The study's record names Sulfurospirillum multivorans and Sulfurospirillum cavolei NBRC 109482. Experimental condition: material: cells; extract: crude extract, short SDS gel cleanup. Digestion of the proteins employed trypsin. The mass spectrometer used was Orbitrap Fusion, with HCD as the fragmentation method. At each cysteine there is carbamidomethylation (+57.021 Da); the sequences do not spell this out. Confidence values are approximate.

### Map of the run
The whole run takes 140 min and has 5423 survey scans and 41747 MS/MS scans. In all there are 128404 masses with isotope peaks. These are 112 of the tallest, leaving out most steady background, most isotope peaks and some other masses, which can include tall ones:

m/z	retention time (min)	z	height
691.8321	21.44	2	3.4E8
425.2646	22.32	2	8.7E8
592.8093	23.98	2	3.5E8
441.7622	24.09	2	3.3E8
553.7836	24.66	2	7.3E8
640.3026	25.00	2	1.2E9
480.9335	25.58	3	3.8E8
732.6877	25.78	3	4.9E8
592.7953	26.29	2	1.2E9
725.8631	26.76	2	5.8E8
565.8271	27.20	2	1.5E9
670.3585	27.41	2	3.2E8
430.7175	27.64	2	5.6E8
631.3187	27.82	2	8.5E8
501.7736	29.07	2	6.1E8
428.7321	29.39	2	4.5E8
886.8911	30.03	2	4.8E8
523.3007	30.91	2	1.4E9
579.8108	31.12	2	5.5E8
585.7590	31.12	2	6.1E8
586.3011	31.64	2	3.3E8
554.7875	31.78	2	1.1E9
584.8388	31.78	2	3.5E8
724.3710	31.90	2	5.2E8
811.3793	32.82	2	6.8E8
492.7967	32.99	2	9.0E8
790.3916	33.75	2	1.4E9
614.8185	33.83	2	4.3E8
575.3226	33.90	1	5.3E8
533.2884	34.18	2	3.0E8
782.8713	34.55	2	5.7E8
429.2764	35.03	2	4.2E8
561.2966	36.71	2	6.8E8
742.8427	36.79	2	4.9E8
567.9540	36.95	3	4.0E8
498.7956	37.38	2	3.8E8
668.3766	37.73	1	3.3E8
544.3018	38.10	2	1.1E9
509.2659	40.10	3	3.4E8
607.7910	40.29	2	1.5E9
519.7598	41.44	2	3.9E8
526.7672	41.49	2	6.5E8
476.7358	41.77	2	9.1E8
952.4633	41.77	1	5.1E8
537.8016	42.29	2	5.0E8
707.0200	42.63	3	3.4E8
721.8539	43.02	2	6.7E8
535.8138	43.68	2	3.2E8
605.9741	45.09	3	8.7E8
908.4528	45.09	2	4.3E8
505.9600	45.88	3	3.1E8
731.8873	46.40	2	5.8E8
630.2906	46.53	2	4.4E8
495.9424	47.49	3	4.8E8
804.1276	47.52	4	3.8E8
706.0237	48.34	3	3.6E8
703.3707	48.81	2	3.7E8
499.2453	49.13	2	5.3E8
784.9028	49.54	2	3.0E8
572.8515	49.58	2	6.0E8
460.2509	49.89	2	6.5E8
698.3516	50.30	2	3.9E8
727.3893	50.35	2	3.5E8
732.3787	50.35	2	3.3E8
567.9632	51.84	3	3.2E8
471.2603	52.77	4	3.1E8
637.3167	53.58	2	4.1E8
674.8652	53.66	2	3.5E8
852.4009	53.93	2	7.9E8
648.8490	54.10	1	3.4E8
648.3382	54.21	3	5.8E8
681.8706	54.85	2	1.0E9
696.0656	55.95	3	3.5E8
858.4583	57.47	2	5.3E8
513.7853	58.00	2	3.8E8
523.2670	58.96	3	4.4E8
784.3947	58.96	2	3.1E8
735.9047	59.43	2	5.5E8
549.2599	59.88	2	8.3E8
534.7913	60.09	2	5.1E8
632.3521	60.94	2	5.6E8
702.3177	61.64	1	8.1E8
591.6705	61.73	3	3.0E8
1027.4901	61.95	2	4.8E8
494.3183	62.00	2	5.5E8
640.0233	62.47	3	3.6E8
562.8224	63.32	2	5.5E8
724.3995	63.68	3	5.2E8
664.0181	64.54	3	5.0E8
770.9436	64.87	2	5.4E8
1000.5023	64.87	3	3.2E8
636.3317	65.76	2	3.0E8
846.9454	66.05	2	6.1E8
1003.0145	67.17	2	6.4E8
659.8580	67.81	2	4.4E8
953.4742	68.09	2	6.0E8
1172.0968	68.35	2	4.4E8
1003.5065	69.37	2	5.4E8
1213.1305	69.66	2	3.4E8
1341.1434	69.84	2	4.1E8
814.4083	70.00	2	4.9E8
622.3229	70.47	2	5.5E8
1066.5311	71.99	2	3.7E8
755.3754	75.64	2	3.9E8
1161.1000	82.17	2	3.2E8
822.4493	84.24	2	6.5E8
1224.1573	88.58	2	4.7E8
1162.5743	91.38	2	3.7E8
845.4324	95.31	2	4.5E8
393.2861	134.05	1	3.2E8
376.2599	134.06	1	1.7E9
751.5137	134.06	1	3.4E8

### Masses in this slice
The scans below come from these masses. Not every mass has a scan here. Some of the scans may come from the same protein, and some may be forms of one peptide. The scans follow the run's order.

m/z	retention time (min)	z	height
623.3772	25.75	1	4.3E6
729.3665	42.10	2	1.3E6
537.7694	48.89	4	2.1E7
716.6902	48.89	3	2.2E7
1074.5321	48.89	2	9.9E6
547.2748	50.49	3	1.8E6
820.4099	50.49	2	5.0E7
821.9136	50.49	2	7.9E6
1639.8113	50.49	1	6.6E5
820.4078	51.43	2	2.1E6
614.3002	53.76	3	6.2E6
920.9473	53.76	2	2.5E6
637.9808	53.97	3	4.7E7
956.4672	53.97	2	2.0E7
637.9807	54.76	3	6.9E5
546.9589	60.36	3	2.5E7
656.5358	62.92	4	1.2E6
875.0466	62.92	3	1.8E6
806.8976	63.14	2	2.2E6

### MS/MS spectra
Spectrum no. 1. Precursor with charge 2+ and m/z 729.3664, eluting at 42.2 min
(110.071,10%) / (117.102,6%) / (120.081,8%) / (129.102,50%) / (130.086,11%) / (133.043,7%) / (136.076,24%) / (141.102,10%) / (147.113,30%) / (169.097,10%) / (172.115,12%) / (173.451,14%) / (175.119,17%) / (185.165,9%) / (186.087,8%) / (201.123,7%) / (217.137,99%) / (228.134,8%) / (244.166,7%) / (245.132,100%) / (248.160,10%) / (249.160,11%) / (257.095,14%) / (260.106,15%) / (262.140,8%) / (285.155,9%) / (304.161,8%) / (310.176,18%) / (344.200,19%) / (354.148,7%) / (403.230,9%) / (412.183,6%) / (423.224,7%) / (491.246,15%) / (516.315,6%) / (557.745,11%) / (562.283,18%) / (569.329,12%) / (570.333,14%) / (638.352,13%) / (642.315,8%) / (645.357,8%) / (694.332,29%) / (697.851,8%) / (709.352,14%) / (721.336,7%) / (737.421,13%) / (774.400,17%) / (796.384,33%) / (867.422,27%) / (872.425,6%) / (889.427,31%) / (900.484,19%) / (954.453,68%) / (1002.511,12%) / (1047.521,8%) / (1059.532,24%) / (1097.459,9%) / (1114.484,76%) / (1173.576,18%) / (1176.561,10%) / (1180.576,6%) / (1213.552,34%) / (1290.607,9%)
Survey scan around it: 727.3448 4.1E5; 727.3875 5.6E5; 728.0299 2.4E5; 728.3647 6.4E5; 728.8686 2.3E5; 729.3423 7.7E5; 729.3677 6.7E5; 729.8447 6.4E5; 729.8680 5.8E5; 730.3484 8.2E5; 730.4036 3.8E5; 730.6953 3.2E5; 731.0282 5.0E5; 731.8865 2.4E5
Leading candidate: VGQNGLDEELVER [99%]
Source protein: DNA 3'-5' helicase (SMUL_2647, A0AA86AQL7)
Annotated peaks:
a2 129.102
y7 889.427
y9 1059.532
y10 1173.576
y1 175.119
y6 774.400
y8 1002.511
y3 403.230
b3 285.155
y2 304.161
y11-H2O++ 642.315
y5 645.357
y4 516.315

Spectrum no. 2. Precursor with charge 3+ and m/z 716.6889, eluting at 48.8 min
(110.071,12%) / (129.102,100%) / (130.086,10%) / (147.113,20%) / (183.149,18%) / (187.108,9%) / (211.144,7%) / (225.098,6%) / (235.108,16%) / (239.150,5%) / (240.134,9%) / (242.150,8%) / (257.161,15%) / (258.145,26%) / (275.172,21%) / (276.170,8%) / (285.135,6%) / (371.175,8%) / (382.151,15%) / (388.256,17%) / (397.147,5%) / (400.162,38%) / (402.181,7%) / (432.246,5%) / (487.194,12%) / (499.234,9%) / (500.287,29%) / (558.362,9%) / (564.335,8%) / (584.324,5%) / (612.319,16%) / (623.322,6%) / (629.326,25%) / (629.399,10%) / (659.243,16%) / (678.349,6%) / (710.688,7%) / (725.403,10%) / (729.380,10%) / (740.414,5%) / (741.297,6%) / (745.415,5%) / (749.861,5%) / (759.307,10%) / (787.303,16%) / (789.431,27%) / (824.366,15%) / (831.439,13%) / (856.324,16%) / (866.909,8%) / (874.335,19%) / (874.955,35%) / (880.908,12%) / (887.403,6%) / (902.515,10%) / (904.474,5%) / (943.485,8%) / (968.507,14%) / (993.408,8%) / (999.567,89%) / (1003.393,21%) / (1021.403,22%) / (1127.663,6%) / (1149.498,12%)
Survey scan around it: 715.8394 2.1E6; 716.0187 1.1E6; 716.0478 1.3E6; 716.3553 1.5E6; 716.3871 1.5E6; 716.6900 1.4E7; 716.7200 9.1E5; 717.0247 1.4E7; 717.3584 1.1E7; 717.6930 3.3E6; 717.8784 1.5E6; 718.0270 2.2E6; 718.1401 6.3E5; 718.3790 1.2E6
Leading candidate: DFHSGDQSFKPICAGIIQK [99%]
Source protein: Redox-active protein (SMUL_2097, A0AA86AP79)
Annotated peaks:
y1-H2O 129.102
y9 999.567
b3 400.162
y16++ 874.955
y9++ 500.287
y7 789.431
y2-NH3 258.145
y17+++ 629.326
b9 1021.403
b9-H2O 1003.393
y2 275.172
y1 147.113
b8 874.335
PI-CO internal 183.149
y3 388.256
a2 235.108
b8-H2O 856.324
b6 659.243
PICAGI internal 612.319
b7 787.303
b15++ 824.366
y2-H2O 257.161
b3-H2O 382.151
y15++ 831.439
b16++ 880.908
b4 487.194
imm. H 110.071
b10 1149.498
y6 629.399
y8 902.515
y1-NH3 130.086
a7 759.307
y5 558.362
PICAG internal 499.234
IQ internal 242.150
y17++ 943.485
y10++ 564.335
a9 993.408
FK internal 276.170
PIC internal 371.175
PI internal 211.144
precursor-H2O+++ 710.688
ICAG internal 402.181
y10 1127.663
HS internal 225.098
FH internal 285.135
y18+++ 678.349
y13++ 745.415
HSGD internal 397.147

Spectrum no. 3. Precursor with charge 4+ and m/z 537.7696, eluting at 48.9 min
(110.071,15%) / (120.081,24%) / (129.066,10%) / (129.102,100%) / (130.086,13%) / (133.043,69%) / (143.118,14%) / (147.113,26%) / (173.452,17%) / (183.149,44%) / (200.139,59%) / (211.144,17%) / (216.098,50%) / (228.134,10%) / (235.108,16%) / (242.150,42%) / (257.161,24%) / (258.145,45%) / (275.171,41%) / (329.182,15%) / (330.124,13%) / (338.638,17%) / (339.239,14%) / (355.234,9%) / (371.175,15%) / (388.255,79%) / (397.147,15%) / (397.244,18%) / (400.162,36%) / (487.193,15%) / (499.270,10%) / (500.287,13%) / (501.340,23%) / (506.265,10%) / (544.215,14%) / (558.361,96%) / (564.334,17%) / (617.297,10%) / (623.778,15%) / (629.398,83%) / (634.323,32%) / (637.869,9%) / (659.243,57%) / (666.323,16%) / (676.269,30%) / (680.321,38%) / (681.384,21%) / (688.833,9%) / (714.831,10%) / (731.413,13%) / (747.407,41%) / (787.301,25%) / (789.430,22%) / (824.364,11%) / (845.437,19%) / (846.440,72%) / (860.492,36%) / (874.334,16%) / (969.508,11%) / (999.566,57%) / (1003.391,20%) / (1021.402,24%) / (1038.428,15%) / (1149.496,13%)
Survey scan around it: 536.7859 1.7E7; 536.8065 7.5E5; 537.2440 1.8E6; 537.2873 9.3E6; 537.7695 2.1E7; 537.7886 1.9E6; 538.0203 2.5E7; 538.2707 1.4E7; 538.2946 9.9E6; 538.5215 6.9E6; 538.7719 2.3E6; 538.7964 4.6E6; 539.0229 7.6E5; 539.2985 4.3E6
Same neutral mass as scan 2, in a different charge state and at about the same time. The peaks in common include that scan's y2, y3, y5, y6, y7, y9, y9++ and y10++.
Leading candidate: DFHSGDQSFKPICAGIIQK [99%]
Source protein: Redox-active protein (SMUL_2097, A0AA86AP79)
Annotated peaks:
y1-H2O 129.102
y5 558.361
y6 629.398
y3 388.255
imm. C(cam) 133.043
b6 659.243
y9 999.566
QS internal 216.098
y2-NH3 258.145
PI-CO internal 183.149
IQ internal 242.150
y2 275.171
b12++ 680.321
b3 400.162
y1 147.113
b7 787.301
b9 1021.402
y2-H2O 257.161
imm. F 120.081
y4 501.340
y7 789.430
y12++ 681.384
b9-H2O 1003.391
PI internal 211.144
y10++ 564.334
b8 874.334
a2 235.108
b11++ 623.778
imm. H 110.071
HSGD internal 397.147
PIC internal 371.175
b4 487.193
KPI internal 339.239
b5 544.215
y1-NH3 130.086
y9++ 500.287
b10 1149.496
b6++ 330.124
b15++ 824.364
KPIC internal 499.270
AG internal 129.066
y11++ 637.869
IIQ internal 355.234

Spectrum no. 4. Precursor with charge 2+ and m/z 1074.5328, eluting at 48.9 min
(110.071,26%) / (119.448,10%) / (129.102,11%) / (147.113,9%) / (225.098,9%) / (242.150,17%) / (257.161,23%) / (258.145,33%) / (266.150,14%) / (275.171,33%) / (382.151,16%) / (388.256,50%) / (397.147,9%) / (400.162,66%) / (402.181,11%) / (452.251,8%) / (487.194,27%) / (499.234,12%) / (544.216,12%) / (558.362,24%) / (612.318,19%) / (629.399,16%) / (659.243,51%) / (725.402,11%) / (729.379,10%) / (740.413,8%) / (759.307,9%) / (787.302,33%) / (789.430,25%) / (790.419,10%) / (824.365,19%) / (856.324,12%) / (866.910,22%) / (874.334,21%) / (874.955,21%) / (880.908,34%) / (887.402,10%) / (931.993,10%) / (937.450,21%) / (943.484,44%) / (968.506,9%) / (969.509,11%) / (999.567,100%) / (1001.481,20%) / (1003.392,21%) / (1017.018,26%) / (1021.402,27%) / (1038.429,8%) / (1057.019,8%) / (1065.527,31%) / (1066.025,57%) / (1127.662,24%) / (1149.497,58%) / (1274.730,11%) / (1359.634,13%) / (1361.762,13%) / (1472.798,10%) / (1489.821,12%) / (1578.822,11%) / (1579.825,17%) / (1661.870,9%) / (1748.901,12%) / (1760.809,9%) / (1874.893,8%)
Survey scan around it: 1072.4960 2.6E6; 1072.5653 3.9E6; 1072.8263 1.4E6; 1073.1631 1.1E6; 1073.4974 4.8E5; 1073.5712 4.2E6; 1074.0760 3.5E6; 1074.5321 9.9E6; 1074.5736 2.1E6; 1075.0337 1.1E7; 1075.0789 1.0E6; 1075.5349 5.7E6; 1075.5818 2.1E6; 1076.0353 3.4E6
The same neutral mass as scan 3, in a different charge state and at about the same time. The peaks in common include that scan's b15++, y1, y2, y3, y5, y6, y7 and y9.
Leading candidate: DFHSGDQSFKPICAGIIQK [99%]
Source protein: Redox-active protein (SMUL_2097, A0AA86AP79)
Annotated peaks:
y9 999.567
b3 400.162
b10 1149.497
precursor-NH3++ 1066.025
b6 659.243
y3 388.256
y17++ 943.484
b16++ 880.908
y2-NH3 258.145
b7 787.302
y2 275.171
precursor-H2O++ 1065.527
b4 487.194
b9 1021.402
y18++ 1017.018
imm. H 110.071
y7 789.430
y5 558.362
y10 1127.662
y2-H2O 257.161
b17++ 937.450
b9-H2O 1003.392
b8 874.334
y16++ 874.955
b18++ 1001.481
PICAGI internal 612.318
b15++ 824.365
IQ internal 242.150
b3-H2O 382.151
y6 629.399
y12 1361.762
b12 1359.634
y13 1489.821
y16 1748.901
PICAG internal 499.234
b5 544.216
b8-H2O 856.324
y1-H2O 129.102
y11 1274.730
ICAG internal 402.181
y13-NH3 1472.798
y1 147.113
a7 759.307
HSGD internal 397.147
y15 1661.870
HS internal 225.098
b16 1760.809

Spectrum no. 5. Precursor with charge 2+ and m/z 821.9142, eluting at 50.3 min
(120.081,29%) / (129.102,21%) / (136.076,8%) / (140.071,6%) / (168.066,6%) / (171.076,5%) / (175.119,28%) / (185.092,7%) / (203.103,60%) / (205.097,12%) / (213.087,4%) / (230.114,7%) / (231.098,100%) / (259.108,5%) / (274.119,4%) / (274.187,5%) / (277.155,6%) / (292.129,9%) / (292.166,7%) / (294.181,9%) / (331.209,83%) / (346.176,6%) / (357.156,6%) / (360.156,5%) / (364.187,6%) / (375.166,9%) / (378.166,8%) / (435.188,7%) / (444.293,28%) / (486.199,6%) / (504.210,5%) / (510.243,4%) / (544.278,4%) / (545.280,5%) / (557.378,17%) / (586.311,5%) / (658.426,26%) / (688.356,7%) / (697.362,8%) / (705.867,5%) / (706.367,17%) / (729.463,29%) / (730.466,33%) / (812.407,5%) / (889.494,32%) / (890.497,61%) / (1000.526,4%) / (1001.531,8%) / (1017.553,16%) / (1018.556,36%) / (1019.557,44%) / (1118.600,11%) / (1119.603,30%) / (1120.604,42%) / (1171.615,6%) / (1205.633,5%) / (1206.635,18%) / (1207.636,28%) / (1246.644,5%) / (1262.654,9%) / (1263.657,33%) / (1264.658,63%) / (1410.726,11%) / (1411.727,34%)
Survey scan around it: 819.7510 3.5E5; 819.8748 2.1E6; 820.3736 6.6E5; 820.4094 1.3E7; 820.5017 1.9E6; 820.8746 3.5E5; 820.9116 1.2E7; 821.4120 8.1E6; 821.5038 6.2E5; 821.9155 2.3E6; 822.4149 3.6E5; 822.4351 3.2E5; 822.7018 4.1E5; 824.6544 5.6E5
Leading candidate: TEFGSTQCATLIGVR picked at isotope +3 [99%]
Source protein: Redox-active protein (SMUL_2097, A0AA86AP79)
Annotated peaks:
b2 231.098
y3 331.209
y12 2nd isotope 1264.658
y8 isotope 890.497
a2 203.103
y9 2nd isotope 1019.557
y10 2nd isotope 1120.604
y9 isotope 1018.556
y12 isotope 1263.657
y7 isotope 730.466
y8 889.494
y10 isotope 1119.603
imm. F 120.081
y7 729.463
y4 444.293
y11 2nd isotope 1207.636
y1 175.119
y6 658.426
y11 isotope 1206.635
y5 557.378
y9 1017.553
FG internal 205.097
y10 1118.600
FGS internal 292.129
y12 1262.654
b3 378.166
y9-NH3 isotope 1001.531
TQ internal 230.114
b4 435.188
y2 274.187
y11 1205.633
b3-H2O 360.156
b5-H2O 504.210
FGS-H2O internal 274.119
b2-H2O 213.087
y9-NH3 1000.526

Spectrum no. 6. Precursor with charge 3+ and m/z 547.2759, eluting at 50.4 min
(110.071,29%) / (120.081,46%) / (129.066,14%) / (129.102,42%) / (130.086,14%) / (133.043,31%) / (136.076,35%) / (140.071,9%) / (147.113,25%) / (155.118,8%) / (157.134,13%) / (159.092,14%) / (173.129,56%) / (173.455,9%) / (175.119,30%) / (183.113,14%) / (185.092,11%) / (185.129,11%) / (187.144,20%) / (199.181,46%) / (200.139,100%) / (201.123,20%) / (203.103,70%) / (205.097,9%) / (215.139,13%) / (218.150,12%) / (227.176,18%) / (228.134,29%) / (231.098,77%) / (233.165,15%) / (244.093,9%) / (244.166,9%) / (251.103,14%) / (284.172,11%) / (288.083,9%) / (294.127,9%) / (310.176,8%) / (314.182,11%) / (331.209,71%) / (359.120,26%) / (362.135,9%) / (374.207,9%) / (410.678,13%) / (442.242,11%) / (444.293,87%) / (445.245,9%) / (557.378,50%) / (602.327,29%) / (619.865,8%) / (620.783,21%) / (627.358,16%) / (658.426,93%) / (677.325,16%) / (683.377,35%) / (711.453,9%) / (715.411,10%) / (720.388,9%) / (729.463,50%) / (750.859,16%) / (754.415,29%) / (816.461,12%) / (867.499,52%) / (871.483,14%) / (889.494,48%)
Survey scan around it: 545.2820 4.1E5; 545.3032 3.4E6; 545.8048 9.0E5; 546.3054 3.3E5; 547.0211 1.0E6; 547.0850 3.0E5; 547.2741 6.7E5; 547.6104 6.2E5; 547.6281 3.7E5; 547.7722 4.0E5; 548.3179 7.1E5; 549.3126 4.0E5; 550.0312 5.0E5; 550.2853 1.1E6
Leading candidate: TEFGSTQCATLIGVR [99%]
Source protein: Redox-active protein (SMUL_2097, A0AA86AP79)
Annotated peaks:
y6 658.426
y4 444.293
b2 231.098
y3 331.209
a2 203.103
y7 729.463
y5 557.378
y8 889.494
imm. F 120.081
imm. C(cam) 133.043
y1 175.119
y8-H2O 871.483
y3-NH3 314.182
y8++ 445.245
y7-H2O 711.453

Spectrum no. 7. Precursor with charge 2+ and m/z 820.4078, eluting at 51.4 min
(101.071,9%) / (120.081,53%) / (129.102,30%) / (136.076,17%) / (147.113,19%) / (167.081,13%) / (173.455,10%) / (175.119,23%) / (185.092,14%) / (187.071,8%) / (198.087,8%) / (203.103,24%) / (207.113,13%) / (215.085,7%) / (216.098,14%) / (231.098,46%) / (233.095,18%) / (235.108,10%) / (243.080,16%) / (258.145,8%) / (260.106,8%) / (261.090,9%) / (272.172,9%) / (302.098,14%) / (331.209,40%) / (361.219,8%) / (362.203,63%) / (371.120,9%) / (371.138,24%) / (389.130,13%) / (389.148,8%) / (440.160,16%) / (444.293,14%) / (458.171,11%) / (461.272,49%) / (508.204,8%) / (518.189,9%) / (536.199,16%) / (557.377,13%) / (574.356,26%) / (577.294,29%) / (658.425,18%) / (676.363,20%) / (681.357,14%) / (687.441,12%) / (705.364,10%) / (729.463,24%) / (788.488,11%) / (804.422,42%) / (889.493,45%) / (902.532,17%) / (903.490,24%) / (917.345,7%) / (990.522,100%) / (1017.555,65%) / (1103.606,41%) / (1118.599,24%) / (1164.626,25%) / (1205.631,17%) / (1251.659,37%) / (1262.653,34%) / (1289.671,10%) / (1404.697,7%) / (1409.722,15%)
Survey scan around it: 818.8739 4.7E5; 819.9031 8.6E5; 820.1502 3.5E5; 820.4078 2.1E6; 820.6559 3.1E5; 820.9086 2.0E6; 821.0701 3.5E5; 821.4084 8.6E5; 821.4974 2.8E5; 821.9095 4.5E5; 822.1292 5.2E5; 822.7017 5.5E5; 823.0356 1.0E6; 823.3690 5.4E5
The same neutral mass as scan 6, in a different charge state. The peaks in common include that scan's b2, y1, y3, y4, y5, y6, y7 and y8.
Leading candidate: TEFGSTQCATLIGVR [99%]
Source protein: Redox-active protein (SMUL_2097, A0AA86AP79)
Annotated peaks:
y9 1017.555
imm. F 120.081
b2 231.098
y8 889.493
y3 331.209
y12 1262.653
y10 1118.599
a2 203.103
y7 729.463
y1 175.119
y6 658.425
y11 1205.631
y13 1409.722
y4 444.293
y5 557.377
y13++ 705.364
imm. Q 101.071
Apparently also in the isolation window: EMQSFDNTLIVSQK [z=2] - y1 147.113, b2 261.090, y3 362.203, b3 389.148, y4 461.272, y5 574.356, y6 687.441, y7 788.488, y8 902.532, y10 1164.626, y11 1251.659

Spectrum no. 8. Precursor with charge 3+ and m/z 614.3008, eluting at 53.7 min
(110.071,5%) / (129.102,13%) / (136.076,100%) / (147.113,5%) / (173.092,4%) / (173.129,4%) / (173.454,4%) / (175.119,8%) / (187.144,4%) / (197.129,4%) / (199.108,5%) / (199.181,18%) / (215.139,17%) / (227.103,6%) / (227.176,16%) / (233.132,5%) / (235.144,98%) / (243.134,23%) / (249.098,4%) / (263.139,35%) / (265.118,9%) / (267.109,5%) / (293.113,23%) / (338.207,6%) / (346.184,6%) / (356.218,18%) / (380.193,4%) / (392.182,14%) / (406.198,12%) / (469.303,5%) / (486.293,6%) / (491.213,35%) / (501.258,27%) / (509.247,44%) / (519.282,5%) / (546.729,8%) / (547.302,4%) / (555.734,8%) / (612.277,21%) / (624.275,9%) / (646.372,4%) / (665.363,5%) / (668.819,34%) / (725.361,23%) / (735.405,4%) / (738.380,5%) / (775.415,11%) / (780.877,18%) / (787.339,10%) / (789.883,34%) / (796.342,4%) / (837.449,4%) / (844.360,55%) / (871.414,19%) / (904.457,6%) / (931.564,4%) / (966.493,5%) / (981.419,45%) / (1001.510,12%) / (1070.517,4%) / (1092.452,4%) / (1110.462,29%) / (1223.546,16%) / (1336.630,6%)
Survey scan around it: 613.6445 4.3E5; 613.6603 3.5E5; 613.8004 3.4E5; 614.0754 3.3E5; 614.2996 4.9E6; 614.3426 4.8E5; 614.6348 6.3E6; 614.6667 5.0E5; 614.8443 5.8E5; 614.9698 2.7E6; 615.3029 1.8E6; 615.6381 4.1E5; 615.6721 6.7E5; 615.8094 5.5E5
Leading candidate: VYEILLEHGYDYGNR [99%]
Source protein: Redox-active protein (SMUL_2097, A0AA86AP79)
Annotated peaks:
imm. Y 136.076
a2 235.144
y7 844.360
y8 981.419
y4 509.247
y8++ 491.213
b2 263.139
y11++ 668.819
y13++ 789.883
y9 1110.462
EI internal 243.134
y12++ 725.361
YE internal 293.113
y10++ 612.277
y14++ 871.414
IL-CO internal 199.181
y13-H2O++ 780.877
EIL internal 356.218
EI-CO internal 215.139
y10 1223.546
IL internal 227.176
b3 392.182
YEI internal 406.198
y6 787.339
YE-CO internal 265.118
y5 624.275
y9-H2O++ 546.729
y9++ 555.734
y1 175.119
y3 346.184
y11 1336.630
EIL-H2O internal 338.207
YEIL internal 519.282
EH internal 267.109
imm. H 110.071
EILL internal 469.303
EH-H2O internal 249.098
LEH internal 380.193
y9-H2O 1092.452

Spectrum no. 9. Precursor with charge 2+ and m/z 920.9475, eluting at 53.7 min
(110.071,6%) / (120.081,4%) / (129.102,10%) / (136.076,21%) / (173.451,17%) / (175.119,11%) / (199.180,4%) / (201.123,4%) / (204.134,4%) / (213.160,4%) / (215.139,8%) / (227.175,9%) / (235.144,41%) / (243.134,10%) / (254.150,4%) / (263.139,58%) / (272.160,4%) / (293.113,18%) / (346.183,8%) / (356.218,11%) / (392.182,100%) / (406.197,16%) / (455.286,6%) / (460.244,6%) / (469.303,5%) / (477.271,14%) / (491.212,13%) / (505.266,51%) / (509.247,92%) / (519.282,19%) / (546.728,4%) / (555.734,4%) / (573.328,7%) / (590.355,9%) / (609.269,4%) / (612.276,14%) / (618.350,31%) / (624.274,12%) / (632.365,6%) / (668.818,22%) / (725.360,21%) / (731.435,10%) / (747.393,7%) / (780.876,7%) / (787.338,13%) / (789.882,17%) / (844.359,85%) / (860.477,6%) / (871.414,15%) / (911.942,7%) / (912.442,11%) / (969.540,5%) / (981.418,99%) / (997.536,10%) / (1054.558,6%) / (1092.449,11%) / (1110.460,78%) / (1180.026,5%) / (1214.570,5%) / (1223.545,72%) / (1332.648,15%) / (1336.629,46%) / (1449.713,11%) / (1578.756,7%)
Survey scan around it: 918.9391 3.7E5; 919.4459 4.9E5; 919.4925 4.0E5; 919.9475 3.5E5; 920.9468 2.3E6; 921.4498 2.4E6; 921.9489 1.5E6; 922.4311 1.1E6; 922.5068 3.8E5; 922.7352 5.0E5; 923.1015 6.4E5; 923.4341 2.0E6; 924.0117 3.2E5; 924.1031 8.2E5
Same neutral mass as scan 8, in a different charge state and at about the same time. Recurring here: scan 8's y9++, y10, y10++, y11, y11++, y12++, y13++ and y14++.
Leading candidate: VYEILLEHGYDYGNR [99%]
Source protein: Redox-active protein (SMUL_2097, A0AA86AP79)
Annotated peaks:
b3 392.182
y8 981.418
y4 509.247
y7 844.359
y9 1110.460
y10 1223.545
b2 263.139
b4 505.266
y11 1336.629
a2 235.144
b5 618.350
y11++ 668.818
y12++ 725.360
imm. Y 136.076
YEIL internal 519.282
YE internal 293.113
y13++ 789.882
YEI internal 406.197
b11 1332.648
y14++ 871.414
y10++ 612.276
a4 477.271
y6 787.338
y8++ 491.212
y5 624.274
y1 175.119
y12 1449.713
precursor-NH3++ 912.442
EIL internal 356.218
y9-H2O 1092.449
EI internal 243.134
b6 731.435
b8 997.536
a5 590.355
IL internal 227.175
y3 346.183
EI-CO internal 215.139
y13-H2O++ 780.876
y13 1578.756
precursor-H2O++ 911.942
b7 860.477
imm. H 110.071
b9 1054.558
a8 969.540
EILL internal 469.303
IL-CO internal 199.180
y9++ 555.734
y9-H2O++ 546.728

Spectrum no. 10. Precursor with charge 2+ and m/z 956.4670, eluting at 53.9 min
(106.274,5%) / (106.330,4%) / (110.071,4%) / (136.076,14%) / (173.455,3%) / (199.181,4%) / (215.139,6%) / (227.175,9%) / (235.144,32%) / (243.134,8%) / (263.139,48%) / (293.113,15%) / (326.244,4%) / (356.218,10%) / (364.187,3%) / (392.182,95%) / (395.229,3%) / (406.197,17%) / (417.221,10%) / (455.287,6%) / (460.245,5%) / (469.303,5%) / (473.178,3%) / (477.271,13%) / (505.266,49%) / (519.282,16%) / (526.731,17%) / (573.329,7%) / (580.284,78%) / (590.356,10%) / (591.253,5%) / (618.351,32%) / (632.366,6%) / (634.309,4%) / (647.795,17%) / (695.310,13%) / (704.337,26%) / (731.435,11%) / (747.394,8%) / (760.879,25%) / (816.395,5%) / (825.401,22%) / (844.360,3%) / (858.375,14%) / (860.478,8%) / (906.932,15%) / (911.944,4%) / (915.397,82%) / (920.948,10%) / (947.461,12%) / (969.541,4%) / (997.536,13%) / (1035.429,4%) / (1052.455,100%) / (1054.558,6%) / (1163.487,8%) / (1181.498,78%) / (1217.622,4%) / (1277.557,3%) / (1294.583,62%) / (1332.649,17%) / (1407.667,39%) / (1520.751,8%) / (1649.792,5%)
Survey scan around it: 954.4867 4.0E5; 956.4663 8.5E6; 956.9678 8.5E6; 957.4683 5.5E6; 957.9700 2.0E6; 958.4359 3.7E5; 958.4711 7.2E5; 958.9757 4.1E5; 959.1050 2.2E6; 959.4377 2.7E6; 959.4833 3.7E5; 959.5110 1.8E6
Against scan 8, the neutral mass is about 71.04 Da heavier. Recurring here: scan 8's b2 and b3. Moved by the same mass: scan 8's y3 to 417.221 (y4 here), y4 to 580.284 (y5 here), y5 to 695.310 (y6 here), y6 to 858.375 (y7 here), y7 to 915.397 (y8 here).
Leading candidate: VYEILLEHGYDYGNRA [99%]
Source protein: Redox-active protein (SMUL_2097, A0AA86AP79)
Annotated peaks:
y9 1052.455
b3 392.182
y8 915.397
y10 1181.498
y5 580.284
y11 1294.583
b4 505.266
b2 263.139
y12 1407.667
a2 235.144
b5 618.351
y12++ 704.337
y13++ 760.879
y14++ 825.401
YEI internal 406.197
b11 1332.649
y9++ 526.731
y11++ 647.795
YEIL internal 519.282
YE internal 293.113
y15++ 906.932
imm. Y 136.076
y7 858.375
a4 477.271
b8 997.536
y6 695.310
precursor-H2O++ 947.461
b6 731.435
EIL internal 356.218
y4 417.221
a5 590.356
IL internal 227.175
EI internal 243.134
y13 1520.751
y10-H2O 1163.487
b7 860.478
b9 1054.558
EI-CO internal 215.139
y14 1649.792
y10++ 591.253
EILL internal 469.303
y14-H2O++ 816.395
b15++ 911.944
a8 969.541
IL-CO internal 199.181
y9-NH3 1035.429
imm. H 110.071
b10 1217.622
a3 364.187
HGYD internal 473.178
y11-NH3 1277.557

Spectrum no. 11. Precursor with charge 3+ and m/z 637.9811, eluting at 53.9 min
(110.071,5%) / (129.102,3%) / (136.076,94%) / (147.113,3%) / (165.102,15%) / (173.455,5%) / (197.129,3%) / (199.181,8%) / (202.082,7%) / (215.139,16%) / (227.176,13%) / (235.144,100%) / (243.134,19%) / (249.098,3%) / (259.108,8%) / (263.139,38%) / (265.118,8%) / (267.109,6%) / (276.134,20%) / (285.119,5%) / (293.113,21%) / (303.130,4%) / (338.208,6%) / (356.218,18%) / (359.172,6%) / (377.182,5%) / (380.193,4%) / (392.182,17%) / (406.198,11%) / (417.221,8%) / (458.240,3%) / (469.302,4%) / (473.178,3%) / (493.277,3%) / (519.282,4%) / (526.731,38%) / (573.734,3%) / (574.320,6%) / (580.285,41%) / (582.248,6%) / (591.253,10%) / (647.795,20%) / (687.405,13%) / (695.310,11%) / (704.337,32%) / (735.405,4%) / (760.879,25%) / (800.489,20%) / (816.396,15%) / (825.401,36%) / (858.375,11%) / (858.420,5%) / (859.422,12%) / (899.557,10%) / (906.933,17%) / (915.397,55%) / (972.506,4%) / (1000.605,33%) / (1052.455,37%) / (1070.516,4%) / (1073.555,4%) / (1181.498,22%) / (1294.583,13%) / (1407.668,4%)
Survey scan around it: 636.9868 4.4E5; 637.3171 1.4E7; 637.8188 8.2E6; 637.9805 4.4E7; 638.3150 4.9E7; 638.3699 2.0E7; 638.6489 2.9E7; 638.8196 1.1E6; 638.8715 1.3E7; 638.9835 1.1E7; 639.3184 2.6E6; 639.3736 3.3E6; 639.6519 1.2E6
The same neutral mass as scan 10, at another charge and at about the same time. Recurring here: scan 10's y10++, y11, y11++, y12, y12++, y13++, y14++ and y15++.
Leading candidate: VYEILLEHGYDYGNRA [99%]
Source protein: Redox-active protein (SMUL_2097, A0AA86AP79)
Annotated peaks:
a2 235.144
imm. Y 136.076
y8 915.397
y5 580.285
b2 263.139
y9++ 526.731
y9 1052.455
y14++ 825.401
y12++ 704.337
y13++ 760.879
y10 1181.498
YE internal 293.113
y11++ 647.795
EI internal 243.134
EIL internal 356.218
y15++ 906.933
b3 392.182
EI-CO internal 215.139
y14-H2O++ 816.396
y11 1294.583
IL internal 227.176
y6 695.310
YEI internal 406.198
y7 858.375
y10++ 591.253
y4 417.221
YE-CO internal 265.118
IL-CO internal 199.181
y10-H2O++ 582.248
EH internal 267.109
EIL-H2O internal 338.208
imm. H 110.071
LEH internal 380.193
YEIL internal 519.282
EILL internal 469.302
y12 1407.668
HGYD internal 473.178
EH-H2O internal 249.098
LLEH internal 493.277

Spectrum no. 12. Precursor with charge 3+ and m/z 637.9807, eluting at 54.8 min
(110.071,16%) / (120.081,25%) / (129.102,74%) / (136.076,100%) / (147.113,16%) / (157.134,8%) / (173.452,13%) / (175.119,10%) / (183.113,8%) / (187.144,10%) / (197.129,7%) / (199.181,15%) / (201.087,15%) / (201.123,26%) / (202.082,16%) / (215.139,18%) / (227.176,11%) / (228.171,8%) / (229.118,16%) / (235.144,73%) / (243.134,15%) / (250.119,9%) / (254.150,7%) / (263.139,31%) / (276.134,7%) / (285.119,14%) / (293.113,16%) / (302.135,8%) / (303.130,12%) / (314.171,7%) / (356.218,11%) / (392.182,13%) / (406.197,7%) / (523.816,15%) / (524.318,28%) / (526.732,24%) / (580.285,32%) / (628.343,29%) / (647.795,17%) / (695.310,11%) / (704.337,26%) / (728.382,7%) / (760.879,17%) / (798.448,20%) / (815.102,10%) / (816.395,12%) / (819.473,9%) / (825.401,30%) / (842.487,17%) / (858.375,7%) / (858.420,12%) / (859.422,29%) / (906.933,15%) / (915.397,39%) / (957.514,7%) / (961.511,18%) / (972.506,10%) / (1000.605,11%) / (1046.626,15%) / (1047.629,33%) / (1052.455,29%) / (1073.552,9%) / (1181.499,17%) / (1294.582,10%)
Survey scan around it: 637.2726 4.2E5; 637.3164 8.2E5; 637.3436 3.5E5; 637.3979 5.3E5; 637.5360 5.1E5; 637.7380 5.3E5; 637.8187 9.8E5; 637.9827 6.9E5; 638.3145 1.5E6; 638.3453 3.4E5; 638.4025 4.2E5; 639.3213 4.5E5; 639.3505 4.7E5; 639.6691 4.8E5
Same neutral mass as scan 10, in a different charge state. Recurring here: that scan's y9++, y10, y11, y11++, y12++, y13++, y14++ and y15++.
Leading candidate: VYEILLEHGYDYGNRA [99%]
Source protein: Redox-active protein (SMUL_2097, A0AA86AP79)
Annotated peaks:
imm. Y 136.076
a2 235.144
y8 915.397
y5 580.285
b2 263.139
y14++ 825.401
y9 1052.455
y12++ 704.337
y9++ 526.732
EI-CO internal 215.139
y13++ 760.879
y10 1181.499
y11++ 647.795
imm. H 110.071
YE internal 293.113
EI internal 243.134
IL-CO internal 199.181
y15++ 906.933
b3 392.182
y14-H2O++ 816.395
EIL internal 356.218
IL internal 227.176
y6 695.310
y11 1294.582
YEI internal 406.197
y7 858.375
Apparently also in the isolation window: EAIYGLPEINR [z=2] - y1 175.119, b2 201.087, b3 314.171, y5 628.343, y7 798.448, y8 961.511

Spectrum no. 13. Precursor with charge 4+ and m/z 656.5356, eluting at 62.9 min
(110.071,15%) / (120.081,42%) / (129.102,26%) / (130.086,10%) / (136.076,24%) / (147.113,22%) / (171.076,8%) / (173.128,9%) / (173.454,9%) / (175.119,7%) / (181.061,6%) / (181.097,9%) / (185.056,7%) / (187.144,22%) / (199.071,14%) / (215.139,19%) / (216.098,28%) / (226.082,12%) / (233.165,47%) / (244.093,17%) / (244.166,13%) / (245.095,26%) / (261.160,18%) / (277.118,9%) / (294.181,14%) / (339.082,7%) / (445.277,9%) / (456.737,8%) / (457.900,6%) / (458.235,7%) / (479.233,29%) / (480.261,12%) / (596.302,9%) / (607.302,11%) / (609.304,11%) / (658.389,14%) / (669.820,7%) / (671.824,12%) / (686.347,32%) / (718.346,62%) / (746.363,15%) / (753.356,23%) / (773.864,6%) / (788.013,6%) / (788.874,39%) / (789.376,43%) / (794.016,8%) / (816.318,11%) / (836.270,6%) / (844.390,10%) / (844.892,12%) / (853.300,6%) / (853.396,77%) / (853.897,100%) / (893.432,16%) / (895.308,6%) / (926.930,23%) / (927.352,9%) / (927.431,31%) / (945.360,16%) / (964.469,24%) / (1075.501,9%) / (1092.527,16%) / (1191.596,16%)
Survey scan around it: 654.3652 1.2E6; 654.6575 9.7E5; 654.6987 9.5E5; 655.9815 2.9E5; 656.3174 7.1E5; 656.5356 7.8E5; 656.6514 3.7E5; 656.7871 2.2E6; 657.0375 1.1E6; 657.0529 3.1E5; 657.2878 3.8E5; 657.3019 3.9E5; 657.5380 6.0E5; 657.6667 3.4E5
Leading candidate: NEESAHEDFEPM[+15.9949]VQAFHEWFK [99%]
Source protein: Redox-active protein (SMUL_2097, A0AA86AP79)
Annotated peaks:
y11++ 718.346
imm. F 120.081
y11-CH4SO++ 686.347
y11+++ 479.233
a2 216.098
y1-H2O 129.102
y7 964.469
y1 147.113
b2 244.093
y8 1092.527
y9 1191.596
y6 893.432
y5 746.363
imm. H 110.071
y2 294.181
b2-H2O 226.082
y3 480.261
y4 609.304
y1-NH3 130.086
y9++ 596.302
y8-NH3 1075.501
y19+++ 794.016
y10++ 669.820
b8-NH3 895.308
y12-H2O++ 773.864

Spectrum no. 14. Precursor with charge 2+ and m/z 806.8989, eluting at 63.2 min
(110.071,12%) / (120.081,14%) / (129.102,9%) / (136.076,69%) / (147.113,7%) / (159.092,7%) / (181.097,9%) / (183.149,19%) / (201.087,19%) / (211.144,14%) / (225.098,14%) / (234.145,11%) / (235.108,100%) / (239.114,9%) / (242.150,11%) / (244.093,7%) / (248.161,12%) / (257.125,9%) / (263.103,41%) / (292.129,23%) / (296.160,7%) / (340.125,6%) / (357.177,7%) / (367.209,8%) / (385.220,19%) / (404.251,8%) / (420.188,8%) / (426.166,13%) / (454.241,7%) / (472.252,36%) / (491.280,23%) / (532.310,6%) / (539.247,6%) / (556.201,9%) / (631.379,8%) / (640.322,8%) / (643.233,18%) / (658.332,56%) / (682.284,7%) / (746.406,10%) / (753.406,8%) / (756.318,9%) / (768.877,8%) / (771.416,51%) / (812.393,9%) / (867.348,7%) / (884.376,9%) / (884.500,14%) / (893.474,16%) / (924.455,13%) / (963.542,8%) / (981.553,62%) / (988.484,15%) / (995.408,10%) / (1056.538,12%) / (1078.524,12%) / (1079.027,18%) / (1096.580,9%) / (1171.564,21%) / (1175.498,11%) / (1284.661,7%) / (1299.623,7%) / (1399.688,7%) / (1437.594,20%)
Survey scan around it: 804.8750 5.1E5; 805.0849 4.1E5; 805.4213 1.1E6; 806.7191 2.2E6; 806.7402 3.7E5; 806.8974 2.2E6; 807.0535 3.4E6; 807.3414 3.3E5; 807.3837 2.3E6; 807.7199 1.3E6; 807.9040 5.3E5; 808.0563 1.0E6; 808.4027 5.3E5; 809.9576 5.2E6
Leading candidate: EALQDYFDVQAVSK [99%]
Source protein: CopG-like DNA-binding protein (SMUL_0632, A0AA86E1M5)
Annotated peaks:
imm. Y 136.076
y10 1171.564
b2 201.087
y8 893.474
imm. F 120.081
y9 1056.538
y2 234.145
y7 746.406
y1-H2O 129.102
y4 404.251
y6 631.379
y1 147.113
b3-H2O 296.160
LQD internal 357.177
y11 1299.623
b5-H2O 539.247
y5 532.310
Apparently also in the isolation window: DFYQQISHDSTDPLLWSHTK [z=3] - y2 248.161, b2 263.103, y3 385.220, b3 426.166, y4 472.252, y5 658.332, b5 682.284, y6 771.416, y7 884.500, y8 981.553, y9 1096.580, y11 1284.661, y12 1399.688, b12 1437.594

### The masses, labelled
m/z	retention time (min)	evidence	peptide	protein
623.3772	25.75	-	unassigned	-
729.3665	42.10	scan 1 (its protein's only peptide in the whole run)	VGQNGLDEELVER	DNA 3'-5' helicase (A0AA86AQL7) (rests on one peptide)
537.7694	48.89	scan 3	DFHSGDQSFKPICAGIIQK	Redox-active protein (A0AA86AP79)
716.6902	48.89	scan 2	DFHSGDQSFKPICAGIIQK	Redox-active protein (A0AA86AP79)
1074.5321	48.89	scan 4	DFHSGDQSFKPICAGIIQK	Redox-active protein (A0AA86AP79)
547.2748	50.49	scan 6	TEFGSTQCATLIGVR	Redox-active protein (A0AA86AP79)
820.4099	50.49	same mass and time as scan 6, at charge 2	TEFGSTQCATLIGVR	Redox-active protein (A0AA86AP79)
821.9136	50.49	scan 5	TEFGSTQCATLIGVR picked at isotope +3	Redox-active protein (A0AA86AP79)
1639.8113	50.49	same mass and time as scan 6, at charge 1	TEFGSTQCATLIGVR	Redox-active protein (A0AA86AP79)
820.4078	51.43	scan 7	TEFGSTQCATLIGVR	Redox-active protein (A0AA86AP79)
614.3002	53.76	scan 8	VYEILLEHGYDYGNR	Redox-active protein (A0AA86AP79)
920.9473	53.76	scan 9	VYEILLEHGYDYGNR	Redox-active protein (A0AA86AP79)
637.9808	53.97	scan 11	VYEILLEHGYDYGNRA	Redox-active protein (A0AA86AP79)
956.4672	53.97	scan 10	VYEILLEHGYDYGNRA	Redox-active protein (A0AA86AP79)
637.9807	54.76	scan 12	VYEILLEHGYDYGNRA	Redox-active protein (A0AA86AP79)
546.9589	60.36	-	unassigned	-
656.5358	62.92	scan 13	NEESAHEDFEPM[+15.9949]VQAFHEWFK	Redox-active protein (A0AA86AP79)
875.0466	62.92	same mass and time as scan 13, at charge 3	NEESAHEDFEPM[+15.9949]VQAFHEWFK	Redox-active protein (A0AA86AP79)
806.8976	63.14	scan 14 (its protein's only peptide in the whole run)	EALQDYFDVQAVSK	CopG-like DNA-binding protein (A0AA86E1M5) (rests on one peptide)

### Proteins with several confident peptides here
- Scans 2, 3, 4, 5, 6, 7, 8, 9, 10, 11, 12 and 13: 5 peptides of Redox-active protein (SMUL_2097, A0AA86AP79). These scans cover residues 74-128 and 133-148 of its 148 residues.